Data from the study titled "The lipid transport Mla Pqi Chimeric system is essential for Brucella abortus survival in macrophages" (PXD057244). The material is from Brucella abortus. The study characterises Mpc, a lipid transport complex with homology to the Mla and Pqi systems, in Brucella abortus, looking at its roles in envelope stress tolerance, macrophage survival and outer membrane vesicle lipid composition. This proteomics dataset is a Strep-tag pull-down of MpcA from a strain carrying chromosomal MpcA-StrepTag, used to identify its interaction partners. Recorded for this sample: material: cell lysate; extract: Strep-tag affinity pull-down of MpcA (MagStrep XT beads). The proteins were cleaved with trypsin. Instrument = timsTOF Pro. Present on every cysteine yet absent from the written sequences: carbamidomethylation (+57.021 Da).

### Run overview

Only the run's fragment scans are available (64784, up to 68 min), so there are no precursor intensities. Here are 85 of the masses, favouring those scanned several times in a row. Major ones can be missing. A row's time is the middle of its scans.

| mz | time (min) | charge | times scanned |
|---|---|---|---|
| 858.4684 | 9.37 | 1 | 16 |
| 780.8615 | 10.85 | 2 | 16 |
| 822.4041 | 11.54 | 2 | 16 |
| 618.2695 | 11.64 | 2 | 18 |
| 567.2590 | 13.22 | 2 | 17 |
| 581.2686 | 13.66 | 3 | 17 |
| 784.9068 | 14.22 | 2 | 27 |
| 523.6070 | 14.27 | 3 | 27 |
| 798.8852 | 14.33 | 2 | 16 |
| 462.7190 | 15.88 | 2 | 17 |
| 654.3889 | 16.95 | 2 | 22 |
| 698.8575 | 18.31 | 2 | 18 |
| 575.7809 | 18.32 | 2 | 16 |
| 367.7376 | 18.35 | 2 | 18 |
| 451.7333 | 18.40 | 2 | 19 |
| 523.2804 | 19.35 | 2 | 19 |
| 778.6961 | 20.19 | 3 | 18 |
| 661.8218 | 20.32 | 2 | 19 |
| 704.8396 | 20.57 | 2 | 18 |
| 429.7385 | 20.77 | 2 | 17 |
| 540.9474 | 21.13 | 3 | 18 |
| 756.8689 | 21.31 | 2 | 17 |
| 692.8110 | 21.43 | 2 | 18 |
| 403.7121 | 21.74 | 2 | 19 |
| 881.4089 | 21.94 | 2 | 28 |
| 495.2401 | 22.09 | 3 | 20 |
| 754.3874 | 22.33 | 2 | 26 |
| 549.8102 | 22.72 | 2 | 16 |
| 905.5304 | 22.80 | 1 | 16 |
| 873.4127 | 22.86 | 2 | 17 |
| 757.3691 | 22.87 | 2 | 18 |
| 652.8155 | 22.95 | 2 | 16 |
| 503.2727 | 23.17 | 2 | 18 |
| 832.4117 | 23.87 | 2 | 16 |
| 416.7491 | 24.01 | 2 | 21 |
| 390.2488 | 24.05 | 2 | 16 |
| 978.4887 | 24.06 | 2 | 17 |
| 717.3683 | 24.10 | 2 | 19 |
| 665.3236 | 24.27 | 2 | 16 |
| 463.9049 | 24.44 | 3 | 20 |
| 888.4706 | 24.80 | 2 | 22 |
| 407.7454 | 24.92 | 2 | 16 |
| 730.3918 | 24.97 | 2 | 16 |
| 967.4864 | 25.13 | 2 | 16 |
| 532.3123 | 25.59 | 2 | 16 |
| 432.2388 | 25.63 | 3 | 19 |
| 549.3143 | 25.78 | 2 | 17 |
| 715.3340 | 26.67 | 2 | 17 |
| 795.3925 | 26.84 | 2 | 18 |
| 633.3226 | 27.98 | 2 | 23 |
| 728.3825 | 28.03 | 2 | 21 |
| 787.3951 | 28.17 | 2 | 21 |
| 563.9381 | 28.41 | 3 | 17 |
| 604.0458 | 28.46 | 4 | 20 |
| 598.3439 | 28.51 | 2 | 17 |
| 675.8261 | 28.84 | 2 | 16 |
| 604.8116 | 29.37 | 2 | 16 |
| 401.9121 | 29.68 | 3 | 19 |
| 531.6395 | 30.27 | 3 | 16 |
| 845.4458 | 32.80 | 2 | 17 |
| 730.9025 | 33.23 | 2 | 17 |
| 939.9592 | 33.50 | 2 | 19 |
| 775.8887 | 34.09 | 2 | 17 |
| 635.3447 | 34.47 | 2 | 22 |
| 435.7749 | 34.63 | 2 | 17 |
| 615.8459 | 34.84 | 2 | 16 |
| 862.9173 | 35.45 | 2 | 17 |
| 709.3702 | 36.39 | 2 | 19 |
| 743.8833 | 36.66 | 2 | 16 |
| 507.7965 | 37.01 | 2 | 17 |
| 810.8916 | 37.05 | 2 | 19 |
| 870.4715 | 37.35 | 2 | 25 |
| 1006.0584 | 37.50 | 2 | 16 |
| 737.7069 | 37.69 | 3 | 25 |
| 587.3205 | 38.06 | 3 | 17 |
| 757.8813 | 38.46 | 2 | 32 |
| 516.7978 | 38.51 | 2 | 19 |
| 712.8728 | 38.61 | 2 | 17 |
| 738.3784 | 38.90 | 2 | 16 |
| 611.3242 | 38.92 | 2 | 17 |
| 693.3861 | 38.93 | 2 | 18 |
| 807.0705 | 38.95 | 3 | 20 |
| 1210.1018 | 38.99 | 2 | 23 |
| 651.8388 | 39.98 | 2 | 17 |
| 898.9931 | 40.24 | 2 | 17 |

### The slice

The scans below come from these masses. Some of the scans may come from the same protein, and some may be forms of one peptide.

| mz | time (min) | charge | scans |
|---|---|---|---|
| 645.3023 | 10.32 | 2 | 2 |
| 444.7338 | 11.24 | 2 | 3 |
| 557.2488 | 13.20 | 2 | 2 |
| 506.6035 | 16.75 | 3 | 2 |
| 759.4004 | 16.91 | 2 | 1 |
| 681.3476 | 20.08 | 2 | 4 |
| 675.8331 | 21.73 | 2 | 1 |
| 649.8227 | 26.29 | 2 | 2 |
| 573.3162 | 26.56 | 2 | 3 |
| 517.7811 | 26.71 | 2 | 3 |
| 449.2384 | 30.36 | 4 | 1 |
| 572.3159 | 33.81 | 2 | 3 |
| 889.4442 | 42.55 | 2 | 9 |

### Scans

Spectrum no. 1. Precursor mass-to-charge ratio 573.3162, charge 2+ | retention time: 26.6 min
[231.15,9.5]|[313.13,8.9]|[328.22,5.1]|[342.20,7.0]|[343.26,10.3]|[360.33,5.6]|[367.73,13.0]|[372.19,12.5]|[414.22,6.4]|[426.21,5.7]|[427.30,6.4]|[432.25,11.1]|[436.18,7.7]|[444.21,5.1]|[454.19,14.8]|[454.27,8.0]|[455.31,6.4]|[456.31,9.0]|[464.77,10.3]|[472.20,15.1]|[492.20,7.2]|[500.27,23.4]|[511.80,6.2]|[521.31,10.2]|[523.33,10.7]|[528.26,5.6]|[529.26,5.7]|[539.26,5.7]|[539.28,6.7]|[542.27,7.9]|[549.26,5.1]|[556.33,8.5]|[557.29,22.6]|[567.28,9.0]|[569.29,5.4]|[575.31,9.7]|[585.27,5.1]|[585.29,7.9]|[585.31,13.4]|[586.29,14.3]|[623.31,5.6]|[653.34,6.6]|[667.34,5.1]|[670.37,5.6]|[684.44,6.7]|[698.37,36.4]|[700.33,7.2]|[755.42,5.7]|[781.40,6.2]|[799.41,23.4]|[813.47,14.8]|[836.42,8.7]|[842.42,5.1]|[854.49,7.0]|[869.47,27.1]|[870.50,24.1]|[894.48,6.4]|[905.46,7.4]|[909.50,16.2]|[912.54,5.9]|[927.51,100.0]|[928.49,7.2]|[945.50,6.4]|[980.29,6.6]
Ions assigned: -
Ranking: no reliable match

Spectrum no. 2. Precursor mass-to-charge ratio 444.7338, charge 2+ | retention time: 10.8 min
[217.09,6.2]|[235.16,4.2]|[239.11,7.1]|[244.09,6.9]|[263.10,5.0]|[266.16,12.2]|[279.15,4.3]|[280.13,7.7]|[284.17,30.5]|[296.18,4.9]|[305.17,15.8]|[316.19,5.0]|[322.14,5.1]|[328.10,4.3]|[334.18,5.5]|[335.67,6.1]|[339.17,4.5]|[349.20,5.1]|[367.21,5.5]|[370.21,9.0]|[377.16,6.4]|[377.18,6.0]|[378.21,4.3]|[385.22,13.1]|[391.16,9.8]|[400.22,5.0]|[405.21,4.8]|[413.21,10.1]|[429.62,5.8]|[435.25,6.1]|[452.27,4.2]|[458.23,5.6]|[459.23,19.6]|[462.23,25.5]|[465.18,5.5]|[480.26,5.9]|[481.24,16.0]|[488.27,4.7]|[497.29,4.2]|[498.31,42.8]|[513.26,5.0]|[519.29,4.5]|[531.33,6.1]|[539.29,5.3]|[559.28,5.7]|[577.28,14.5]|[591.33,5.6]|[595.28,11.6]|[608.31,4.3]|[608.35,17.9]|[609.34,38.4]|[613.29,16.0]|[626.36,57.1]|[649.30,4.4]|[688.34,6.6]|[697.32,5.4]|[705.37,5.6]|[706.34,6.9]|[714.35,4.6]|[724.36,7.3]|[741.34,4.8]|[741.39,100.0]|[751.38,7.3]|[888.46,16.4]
Ions assigned: 284.17 y2; 385.22 y3; 498.31 y4; 626.36 y5; 741.39 y6; 263.10 b2; 391.16 b3; 266.16 y2-H2O; 367.21 y3-H2O; 608.35 y5-H2O; 609.34 y5-NH3; 305.17 y5-NH3++; 724.36 y6-NH3; 239.11 int(TH); 244.09 int(DQ); 480.26 int(QLTH)
Ranking:
#1 FDQLTHK: 99%
Protein: Uridylate kinase (pyrH, Q57CX9)

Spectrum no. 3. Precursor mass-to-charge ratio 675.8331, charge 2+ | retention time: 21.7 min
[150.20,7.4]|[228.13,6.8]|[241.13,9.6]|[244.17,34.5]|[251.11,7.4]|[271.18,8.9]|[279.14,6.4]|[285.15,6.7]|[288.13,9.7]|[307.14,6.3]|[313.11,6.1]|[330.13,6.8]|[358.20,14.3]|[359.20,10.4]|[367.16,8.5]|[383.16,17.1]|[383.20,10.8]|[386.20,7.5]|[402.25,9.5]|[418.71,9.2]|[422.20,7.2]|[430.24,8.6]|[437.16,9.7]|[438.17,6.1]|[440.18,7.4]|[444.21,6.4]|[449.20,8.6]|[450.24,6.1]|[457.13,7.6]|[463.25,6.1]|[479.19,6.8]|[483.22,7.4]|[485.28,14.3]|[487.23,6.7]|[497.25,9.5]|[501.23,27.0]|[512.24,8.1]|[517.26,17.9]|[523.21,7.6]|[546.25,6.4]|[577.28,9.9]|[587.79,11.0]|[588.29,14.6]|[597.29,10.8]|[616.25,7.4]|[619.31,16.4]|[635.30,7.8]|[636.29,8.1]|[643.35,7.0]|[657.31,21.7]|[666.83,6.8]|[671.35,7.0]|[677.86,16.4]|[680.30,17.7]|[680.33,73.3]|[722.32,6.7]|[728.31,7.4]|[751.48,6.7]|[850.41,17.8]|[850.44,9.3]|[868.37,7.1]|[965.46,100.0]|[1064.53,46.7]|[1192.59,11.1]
Ions assigned: 244.17 y2; 359.20 y3; 430.24 y4; 517.26 y5; 680.33 y6; 850.44 y8; 965.46 y9; 483.22 y9++; 1064.53 y10; 1192.59 y11; 386.20 b4; 501.23 b5; 671.35 b7; 587.79 y11-H2O++; 588.29 y11-NH3++; 666.83 precursor-H2O++; 444.21 int(TQVD); 449.20 int(DGIY)
Ranking:
#1 GTQVDGIYSADPK: 99%
Protein: Uridylate kinase (pyrH, Q57CX9)

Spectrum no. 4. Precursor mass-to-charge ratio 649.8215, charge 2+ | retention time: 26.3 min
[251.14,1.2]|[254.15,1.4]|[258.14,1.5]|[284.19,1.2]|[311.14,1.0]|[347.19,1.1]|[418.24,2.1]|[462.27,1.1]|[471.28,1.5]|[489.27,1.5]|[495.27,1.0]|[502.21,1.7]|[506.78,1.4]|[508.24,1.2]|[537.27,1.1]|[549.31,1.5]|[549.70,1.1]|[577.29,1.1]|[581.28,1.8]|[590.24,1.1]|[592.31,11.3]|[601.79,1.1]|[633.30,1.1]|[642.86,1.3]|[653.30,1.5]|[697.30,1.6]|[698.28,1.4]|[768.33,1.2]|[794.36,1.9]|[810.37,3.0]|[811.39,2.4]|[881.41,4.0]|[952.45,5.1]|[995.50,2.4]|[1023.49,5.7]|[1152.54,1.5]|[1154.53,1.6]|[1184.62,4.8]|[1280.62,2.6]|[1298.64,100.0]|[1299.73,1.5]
Ions assigned: 347.19 y3; 418.24 y4; 489.27 y5; 592.31 y10++; 697.30 b5; 810.37 b6; 881.41 b7; 952.45 b8; 1023.49 b9; 1152.54 b10; 258.14 y2-H2O; 995.50 a9; 1298.64 precursor
Ranking:
#1 DRDYFIAAAEK: 99%
Protein: D-xylose-binding periplasmic protein (xylF, Q576H4)

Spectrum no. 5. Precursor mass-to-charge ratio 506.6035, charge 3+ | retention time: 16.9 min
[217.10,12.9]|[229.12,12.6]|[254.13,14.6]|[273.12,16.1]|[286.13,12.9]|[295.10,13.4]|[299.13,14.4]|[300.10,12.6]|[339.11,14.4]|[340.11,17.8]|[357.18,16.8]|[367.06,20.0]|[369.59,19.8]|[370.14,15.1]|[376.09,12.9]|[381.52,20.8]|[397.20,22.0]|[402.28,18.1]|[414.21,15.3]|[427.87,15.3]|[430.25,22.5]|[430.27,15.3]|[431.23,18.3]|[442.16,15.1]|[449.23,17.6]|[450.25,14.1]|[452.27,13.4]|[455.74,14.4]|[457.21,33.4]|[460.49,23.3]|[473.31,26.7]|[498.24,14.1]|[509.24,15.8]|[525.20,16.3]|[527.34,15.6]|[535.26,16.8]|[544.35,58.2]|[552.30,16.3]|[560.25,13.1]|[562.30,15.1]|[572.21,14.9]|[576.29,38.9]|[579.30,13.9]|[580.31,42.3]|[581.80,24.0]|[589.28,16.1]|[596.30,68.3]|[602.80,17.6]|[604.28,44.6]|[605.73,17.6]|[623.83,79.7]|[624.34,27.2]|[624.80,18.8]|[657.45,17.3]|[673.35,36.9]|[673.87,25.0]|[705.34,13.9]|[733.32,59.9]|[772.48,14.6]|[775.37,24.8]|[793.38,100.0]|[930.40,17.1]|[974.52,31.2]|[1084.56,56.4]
Ions assigned: 402.28 y3; 473.31 y4; 544.35 y5; 657.45 y6; 772.48 y7; 430.25 y8++; 974.52 y9; 580.31 y11++; 623.83 y12++; 673.35 y13++; 527.34 y5-NH3; 1084.56 y10-H2O
Ranking:
#1 TAVSGQDSDLAAVKR: 99%
Protein: D-xylose-binding periplasmic protein (xylF, Q576H4)

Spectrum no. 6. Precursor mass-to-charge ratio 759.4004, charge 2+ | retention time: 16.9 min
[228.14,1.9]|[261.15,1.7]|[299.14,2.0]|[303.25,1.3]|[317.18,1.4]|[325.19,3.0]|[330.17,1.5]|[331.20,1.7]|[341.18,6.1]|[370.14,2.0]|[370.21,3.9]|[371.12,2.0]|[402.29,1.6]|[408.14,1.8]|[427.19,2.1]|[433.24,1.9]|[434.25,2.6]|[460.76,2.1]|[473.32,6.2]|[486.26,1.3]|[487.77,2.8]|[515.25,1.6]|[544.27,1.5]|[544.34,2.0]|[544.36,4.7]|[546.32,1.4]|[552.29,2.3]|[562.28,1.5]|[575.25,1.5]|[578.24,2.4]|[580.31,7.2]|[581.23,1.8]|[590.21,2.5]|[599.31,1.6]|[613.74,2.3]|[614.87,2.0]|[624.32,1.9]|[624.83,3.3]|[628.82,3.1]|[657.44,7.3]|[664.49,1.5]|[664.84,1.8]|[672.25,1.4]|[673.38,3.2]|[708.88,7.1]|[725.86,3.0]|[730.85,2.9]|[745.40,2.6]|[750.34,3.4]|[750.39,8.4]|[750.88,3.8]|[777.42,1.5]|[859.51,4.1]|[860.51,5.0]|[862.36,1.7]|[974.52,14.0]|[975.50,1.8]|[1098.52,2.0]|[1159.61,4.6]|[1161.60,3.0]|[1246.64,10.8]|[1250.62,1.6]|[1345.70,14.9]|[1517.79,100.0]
The same neutral mass as scan 5, at another charge and at about the same time. Shared peaks include that scan's y4, y5, y6, y9 and y11++.
Ions assigned: 473.32 y4; 544.36 y5; 657.44 y6; 859.51 y8; 974.52 y9; 487.77 y9++; 1159.61 y11; 580.31 y11++; 1246.64 y12; 1345.70 y13; 708.88 y14++; 544.27 b6; 664.84 y13-NH3++; 341.18 b4-H2O; 1098.52 b12-H2O; 750.39 precursor-H2O++; 750.88 precursor-NH3++; 1517.79 precursor
Ranking:
#1 TAVSGQDSDLAAVKR: 99%
Protein: D-xylose-binding periplasmic protein (xylF, Q576H4)

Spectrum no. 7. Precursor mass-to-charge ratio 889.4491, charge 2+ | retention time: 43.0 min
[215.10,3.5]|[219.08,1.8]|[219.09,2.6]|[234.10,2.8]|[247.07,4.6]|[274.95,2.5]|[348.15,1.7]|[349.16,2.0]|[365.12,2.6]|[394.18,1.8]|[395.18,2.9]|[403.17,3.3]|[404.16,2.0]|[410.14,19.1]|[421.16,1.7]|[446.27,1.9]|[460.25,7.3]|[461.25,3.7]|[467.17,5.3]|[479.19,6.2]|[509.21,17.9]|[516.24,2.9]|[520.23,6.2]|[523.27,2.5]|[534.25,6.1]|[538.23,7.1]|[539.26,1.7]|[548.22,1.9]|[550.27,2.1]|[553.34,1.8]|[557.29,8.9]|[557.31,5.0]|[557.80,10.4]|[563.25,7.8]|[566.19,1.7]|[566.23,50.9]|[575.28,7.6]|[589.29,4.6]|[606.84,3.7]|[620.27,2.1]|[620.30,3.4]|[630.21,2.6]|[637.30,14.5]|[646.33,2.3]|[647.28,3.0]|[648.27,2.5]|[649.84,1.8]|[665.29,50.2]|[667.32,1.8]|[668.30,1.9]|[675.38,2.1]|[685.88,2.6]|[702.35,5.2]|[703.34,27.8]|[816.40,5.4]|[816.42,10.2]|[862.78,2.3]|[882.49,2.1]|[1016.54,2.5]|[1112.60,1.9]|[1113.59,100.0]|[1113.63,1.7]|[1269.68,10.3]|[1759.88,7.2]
Ions assigned: -
Ranking: none found
Part of the spectrum fits: DMYVGVPTVIGANGVER, 2+, precursor 888.95. Ions: 247.07 b2; 410.14 b3; 460.25 y4; 509.21 b4; 566.23 b5; 665.29 b6; 702.35 y7

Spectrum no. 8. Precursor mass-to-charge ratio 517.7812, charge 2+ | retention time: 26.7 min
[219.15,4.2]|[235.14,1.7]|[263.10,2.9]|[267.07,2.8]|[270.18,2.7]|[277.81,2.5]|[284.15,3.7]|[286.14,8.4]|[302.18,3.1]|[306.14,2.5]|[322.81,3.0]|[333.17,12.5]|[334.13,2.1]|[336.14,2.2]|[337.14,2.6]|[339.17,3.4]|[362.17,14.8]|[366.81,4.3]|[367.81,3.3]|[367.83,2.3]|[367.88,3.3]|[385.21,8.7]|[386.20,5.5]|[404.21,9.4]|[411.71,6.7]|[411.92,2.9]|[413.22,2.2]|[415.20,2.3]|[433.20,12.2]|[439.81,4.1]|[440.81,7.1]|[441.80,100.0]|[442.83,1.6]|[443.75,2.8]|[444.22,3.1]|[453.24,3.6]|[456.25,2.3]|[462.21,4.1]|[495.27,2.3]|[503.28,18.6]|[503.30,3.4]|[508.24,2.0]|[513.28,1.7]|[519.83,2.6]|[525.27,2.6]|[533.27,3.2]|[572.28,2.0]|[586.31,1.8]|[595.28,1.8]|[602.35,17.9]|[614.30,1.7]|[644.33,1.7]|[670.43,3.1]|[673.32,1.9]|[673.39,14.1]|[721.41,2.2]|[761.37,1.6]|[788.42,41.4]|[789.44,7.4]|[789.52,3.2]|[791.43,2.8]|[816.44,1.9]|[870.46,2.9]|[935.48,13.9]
Ions assigned: 333.17 y3; 404.21 y4; 503.28 y5; 602.35 y6; 673.39 y7; 788.42 y8; 935.48 y9; 362.17 b3; 433.20 b4; 386.20 y4-H2O; 415.20 b4-H2O; 219.15 a2; 270.18 int(AVV); 286.14 int(DAV); 385.21 int(DAVV)
Ranking:
#1 VFDAVVADAK: 99%
Protein: D-xylose-binding periplasmic protein (xylF, Q576H4)

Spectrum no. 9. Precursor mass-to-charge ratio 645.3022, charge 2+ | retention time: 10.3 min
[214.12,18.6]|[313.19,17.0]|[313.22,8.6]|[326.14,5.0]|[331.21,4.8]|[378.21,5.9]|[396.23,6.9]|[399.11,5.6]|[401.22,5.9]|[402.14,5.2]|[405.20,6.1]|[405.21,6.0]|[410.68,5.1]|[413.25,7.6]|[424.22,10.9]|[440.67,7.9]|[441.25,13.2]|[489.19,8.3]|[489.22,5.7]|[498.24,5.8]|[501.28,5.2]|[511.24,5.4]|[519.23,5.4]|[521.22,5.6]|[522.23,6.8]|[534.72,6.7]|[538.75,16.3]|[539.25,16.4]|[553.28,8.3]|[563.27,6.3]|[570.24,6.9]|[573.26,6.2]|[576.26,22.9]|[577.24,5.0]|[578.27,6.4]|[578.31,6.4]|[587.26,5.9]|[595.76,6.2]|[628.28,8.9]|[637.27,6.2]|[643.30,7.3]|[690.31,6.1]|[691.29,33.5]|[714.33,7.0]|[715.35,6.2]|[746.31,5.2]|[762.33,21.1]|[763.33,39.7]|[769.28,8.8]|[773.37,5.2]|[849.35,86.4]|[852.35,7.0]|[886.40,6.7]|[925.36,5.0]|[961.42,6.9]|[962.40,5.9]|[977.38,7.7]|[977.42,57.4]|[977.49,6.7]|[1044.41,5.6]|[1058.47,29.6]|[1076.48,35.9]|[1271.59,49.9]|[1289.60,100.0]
Ions assigned: 405.20 y3; 519.23 y4; 576.26 y5; 691.29 y6; 762.33 y7; 849.35 y8; 977.42 y9; 489.22 y9++; 1076.48 y10; 538.75 y10++; 595.76 y11++; 214.12 b2; 313.19 b3; 441.25 b4; 714.33 b7; 1058.47 y10-H2O; 587.26 y11-NH3++; 424.22 b4-NH3; 511.24 b5-NH3; 413.25 a4; 1289.60 precursor; 539.25 y10++ M+1
Ranking:
#1 VNVQSADGNEEK: 99%
Protein: D-xylose-binding periplasmic protein (xylF, Q576H4)

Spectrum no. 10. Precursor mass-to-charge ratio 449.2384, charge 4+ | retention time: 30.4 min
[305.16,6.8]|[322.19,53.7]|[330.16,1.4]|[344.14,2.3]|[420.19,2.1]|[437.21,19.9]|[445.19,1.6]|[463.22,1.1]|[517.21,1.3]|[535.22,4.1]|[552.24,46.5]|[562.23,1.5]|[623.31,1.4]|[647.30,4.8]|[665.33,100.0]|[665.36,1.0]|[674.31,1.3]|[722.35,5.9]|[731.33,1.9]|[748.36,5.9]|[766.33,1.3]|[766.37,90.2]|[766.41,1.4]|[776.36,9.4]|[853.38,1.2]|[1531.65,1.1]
Ions assigned: -
Ranking: none found

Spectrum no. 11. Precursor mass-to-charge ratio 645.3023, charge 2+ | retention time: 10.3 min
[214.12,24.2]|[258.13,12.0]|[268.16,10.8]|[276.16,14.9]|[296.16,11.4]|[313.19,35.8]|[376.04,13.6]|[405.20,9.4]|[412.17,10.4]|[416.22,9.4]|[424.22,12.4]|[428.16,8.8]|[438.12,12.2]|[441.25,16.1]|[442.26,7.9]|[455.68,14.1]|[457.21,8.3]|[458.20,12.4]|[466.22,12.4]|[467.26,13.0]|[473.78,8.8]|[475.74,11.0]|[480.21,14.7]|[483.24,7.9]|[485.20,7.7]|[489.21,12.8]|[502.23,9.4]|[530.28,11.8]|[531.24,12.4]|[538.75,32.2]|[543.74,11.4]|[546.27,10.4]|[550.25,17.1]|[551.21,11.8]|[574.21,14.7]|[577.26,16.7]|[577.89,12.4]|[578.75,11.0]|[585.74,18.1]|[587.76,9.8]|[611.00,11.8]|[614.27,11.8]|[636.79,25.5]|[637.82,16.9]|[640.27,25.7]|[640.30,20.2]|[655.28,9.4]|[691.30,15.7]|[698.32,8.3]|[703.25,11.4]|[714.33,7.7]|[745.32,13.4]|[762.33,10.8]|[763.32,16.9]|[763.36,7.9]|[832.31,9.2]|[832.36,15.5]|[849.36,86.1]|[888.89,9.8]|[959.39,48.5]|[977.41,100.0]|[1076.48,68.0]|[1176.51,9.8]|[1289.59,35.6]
Same precursor as scan 9 and at about the same time. Recurring here: that scan's y3, y6, y7, y8, y9, y9++, y10 and y10++.
Ions assigned: 276.16 y2; 405.20 y3; 691.30 y6; 762.33 y7; 849.36 y8; 977.41 y9; 489.21 y9++; 1076.48 y10; 538.75 y10++; 214.12 b2; 313.19 b3; 441.25 b4; 959.39 y9-H2O; 480.21 y9-H2O++; 296.16 b3-NH3; 424.22 b4-NH3; 636.79 precursor-NH3++
Ranking:
#1 VNVQSADGNEEK: 99%
Protein: D-xylose-binding periplasmic protein (xylF, Q576H4)

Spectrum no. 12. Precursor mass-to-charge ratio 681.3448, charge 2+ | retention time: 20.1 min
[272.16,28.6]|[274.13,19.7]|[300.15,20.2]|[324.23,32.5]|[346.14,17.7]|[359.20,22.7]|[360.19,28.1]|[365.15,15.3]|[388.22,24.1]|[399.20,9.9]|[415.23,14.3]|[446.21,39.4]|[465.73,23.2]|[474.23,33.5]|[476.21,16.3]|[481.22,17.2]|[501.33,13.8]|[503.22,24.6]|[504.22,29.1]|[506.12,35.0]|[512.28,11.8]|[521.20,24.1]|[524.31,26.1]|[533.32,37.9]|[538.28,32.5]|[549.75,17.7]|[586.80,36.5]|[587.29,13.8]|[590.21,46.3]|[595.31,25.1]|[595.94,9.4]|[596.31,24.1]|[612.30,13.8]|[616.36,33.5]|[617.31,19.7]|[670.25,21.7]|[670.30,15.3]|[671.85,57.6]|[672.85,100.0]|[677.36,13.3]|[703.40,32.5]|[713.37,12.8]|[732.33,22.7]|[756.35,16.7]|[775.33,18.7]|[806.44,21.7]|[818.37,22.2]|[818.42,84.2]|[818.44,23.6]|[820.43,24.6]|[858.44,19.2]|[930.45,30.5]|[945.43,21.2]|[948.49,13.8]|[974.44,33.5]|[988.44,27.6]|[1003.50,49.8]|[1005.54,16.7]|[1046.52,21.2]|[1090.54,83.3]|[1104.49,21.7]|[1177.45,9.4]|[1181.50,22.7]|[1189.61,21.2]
Relative to scan 6, this peptide measures about 156.11 Da lighter. Shifted by that mass: scan 6's y6 to 501.33 (y5 here), y8 to 703.40 (y7 here), y9 to 818.42 (y8 here), y11 to 1003.50 (y10 here), y12 to 1090.54 (y11 here).
Ions assigned: 501.33 y5; 616.36 y6; 703.40 y7; 818.42 y8; 1003.50 y10; 1090.54 y11; 1189.61 y12; 595.31 y12++; 272.16 b3; 359.20 b4; 974.44 b10; 586.80 y12-NH3++; 672.85 precursor-NH3++; 300.15 int(DLA)
Ranking:
#1 TAVSGQDSDLAAVK: 90%
Protein: D-xylose-binding periplasmic protein (xylF, Q576H4)

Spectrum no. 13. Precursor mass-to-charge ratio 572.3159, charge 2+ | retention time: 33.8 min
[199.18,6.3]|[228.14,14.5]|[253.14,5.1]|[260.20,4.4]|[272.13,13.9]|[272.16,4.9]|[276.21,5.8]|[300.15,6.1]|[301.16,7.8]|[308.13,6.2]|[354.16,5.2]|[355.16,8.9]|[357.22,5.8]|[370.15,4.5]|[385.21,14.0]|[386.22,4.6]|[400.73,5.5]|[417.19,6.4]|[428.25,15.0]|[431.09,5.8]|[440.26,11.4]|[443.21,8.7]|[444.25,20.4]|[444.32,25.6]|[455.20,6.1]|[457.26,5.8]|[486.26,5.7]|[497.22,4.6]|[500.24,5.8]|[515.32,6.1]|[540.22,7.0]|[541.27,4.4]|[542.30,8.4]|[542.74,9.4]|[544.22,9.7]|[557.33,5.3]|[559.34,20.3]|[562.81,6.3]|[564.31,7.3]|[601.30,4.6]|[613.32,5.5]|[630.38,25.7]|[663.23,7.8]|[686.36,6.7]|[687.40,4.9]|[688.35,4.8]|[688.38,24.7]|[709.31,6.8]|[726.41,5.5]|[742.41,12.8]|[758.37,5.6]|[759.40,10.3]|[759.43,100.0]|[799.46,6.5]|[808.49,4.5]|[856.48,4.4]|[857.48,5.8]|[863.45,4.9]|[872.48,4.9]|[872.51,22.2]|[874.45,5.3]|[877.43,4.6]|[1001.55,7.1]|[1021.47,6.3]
Ions assigned: 260.20 y2; 444.32 y4; 559.34 y5; 630.38 y6; 759.43 y7; 872.51 y8; 1001.55 y9; 272.13 b3; 385.21 b4; 742.41 y7-NH3; 428.25 y8-NH3++; 300.15 int(DAL); 443.21 int(AEIE)
Ranking:
#1 AAEIEADALLK: 99%
Protein: Uridylate kinase (pyrH, Q57CX9)

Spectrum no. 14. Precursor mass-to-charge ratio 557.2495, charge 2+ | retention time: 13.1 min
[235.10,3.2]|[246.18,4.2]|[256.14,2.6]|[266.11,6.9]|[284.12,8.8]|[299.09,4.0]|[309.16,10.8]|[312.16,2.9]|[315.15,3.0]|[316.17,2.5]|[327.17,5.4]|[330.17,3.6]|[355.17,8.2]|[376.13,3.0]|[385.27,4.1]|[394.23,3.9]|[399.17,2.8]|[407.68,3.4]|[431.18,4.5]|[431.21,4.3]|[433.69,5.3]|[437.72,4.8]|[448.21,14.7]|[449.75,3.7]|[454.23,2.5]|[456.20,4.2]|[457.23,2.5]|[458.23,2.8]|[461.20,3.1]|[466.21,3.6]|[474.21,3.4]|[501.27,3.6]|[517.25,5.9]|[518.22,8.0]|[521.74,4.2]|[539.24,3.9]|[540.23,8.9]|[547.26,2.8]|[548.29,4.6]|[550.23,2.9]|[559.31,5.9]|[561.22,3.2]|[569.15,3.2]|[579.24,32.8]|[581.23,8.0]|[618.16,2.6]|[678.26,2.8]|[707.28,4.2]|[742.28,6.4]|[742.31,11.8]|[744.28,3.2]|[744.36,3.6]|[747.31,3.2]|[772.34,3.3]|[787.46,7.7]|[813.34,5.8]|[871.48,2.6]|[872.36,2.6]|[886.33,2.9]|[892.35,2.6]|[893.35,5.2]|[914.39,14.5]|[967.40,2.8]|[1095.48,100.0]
Ions assigned: 448.21 y4; 579.24 y5; 742.31 y6; 813.34 y7; 914.39 y8; 431.18 y4-NH3; 967.40 y9-H2O; 284.12 b3-NH3; 355.17 b4-NH3; 517.25 b5-H2O; 518.22 b5-NH3; 892.35 b8-H2O; 893.35 b8-NH3
Ranking:
#1 QATAYMDEGK: 99%
Protein: Uridylate kinase (pyrH, Q57CX9)

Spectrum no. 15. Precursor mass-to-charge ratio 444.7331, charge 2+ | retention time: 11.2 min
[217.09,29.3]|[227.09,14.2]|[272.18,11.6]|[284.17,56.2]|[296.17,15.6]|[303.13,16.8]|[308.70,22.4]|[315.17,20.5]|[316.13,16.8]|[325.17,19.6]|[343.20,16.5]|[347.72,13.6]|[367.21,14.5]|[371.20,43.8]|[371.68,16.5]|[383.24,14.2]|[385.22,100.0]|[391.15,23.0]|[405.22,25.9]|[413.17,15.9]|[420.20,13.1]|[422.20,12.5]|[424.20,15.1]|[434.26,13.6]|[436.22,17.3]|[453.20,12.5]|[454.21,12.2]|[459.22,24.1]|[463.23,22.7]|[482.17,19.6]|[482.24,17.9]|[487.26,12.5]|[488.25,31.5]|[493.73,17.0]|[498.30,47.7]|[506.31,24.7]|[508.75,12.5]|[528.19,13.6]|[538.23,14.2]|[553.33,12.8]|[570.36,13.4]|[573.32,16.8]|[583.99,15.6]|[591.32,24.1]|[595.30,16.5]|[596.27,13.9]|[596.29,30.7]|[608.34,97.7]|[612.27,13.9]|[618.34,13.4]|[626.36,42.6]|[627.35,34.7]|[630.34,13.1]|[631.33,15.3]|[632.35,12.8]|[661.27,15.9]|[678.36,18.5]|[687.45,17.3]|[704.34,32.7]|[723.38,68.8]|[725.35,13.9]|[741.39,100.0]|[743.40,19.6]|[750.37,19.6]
Same precursor as scan 2 and at about the same time. The peaks in common include scan 2's y2, y3, y4, y5 and y6.
Ions assigned: 284.17 y2; 385.22 y3; 498.30 y4; 626.36 y5; 741.39 y6; 371.20 y6++; 371.68 b6++; 367.21 y3-H2O; 723.38 y6-H2O; 436.22 precursor-NH3++; 343.20 int(QLT)
Ranking:
#1 FDQLTHK: 98%
Protein: Uridylate kinase (pyrH, Q57CX9)

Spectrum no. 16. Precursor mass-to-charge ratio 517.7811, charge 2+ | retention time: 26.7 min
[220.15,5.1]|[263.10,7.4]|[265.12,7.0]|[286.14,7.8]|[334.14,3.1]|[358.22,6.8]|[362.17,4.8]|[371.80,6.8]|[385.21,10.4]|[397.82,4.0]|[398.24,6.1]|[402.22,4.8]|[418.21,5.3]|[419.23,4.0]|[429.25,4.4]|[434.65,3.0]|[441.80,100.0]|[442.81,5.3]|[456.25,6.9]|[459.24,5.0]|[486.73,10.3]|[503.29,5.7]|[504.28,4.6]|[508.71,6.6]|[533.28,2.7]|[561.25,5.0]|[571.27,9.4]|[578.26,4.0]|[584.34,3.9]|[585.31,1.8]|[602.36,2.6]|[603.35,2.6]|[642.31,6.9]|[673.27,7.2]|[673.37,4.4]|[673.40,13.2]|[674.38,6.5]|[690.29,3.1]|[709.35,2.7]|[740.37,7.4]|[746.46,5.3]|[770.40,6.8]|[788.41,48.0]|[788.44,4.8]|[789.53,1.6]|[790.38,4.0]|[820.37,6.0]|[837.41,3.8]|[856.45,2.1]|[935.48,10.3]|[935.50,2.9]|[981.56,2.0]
Same precursor as scan 8 and at about the same time. Shared peaks include scan 8's b3, y5, y6, y8 and y9.
Ions assigned: 503.29 y5; 602.36 y6; 788.41 y8; 935.48 y9; 362.17 b3; 584.34 y6-H2O; 770.40 y8-H2O; 459.24 y9-H2O++; 286.14 int(DAV); 385.21 int(DAVV)
Ranking:
#1 VFDAVVADAK: 99%
Protein: D-xylose-binding periplasmic protein (xylF, Q576H4)

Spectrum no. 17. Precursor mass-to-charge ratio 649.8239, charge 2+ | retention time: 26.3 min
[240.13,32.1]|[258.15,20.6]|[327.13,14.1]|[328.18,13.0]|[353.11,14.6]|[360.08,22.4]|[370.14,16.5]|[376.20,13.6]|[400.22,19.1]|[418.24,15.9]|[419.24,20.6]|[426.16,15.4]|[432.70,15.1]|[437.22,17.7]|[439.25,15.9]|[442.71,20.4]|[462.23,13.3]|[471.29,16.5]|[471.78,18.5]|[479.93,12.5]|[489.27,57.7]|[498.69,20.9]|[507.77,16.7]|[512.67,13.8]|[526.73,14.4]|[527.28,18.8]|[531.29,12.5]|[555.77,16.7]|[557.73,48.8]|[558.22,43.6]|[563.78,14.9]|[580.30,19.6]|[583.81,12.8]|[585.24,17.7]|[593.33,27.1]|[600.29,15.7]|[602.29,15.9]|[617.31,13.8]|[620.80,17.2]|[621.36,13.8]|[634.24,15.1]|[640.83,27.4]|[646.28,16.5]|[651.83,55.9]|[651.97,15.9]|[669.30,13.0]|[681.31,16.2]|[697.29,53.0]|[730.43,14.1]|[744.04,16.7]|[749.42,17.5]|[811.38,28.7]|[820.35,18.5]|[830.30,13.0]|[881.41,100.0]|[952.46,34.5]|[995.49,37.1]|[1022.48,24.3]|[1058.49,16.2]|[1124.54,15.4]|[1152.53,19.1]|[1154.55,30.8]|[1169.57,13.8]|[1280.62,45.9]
Same precursor as scan 4 and at about the same time. Recurring here: that scan's b5, b7, b8, b10, y4 and y5.
Ions assigned: 418.24 y4; 489.27 y5; 749.42 y7; 697.29 b5; 881.41 b7; 952.46 b8; 1152.53 b10; 400.22 y4-H2O; 370.14 b3-NH3; 432.70 b7-NH3++; 669.30 a5; 1124.54 a10; 426.16 int(DYF)
Ranking:
#1 DRDYFIAAAEK: 99%
Protein: D-xylose-binding periplasmic protein (xylF, Q576H4)

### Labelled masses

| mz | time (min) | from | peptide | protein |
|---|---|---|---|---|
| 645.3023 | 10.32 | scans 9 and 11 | VNVQSADGNEEK | xylF |
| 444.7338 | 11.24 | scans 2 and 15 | FDQLTHK | pyrH |
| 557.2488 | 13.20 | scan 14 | QATAYMDEGK | pyrH |
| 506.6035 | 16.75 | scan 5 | TAVSGQDSDLAAVKR | xylF |
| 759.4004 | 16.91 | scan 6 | TAVSGQDSDLAAVKR | xylF |
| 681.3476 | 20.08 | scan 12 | TAVSGQDSDLAAVK | xylF |
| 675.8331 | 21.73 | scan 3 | GTQVDGIYSADPK | pyrH |
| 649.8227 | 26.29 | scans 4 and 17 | DRDYFIAAAEK | xylF |
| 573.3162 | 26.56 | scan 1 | unassigned | - |
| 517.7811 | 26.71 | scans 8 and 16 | VFDAVVADAK | xylF |
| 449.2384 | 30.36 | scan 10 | unassigned | - |
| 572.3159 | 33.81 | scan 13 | AAEIEADALLK | pyrH |
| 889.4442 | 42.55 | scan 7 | unassigned | - |

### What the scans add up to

- Scans 2, 3, 13, 14 and 15: 4 peptides of Uridylate kinase (pyrH, Q57CX9). These scans cover residues 119-128, 151-174 and 182-188 of its 240 residues.
- Scans 4, 5, 6, 8, 9, 11, 12, 16 and 17: 5 peptides of D-xylose-binding periplasmic protein (xylF, Q576H4). These scans cover residues 50-60, 65-76, 101-110 and 246-260 of its 339 residues.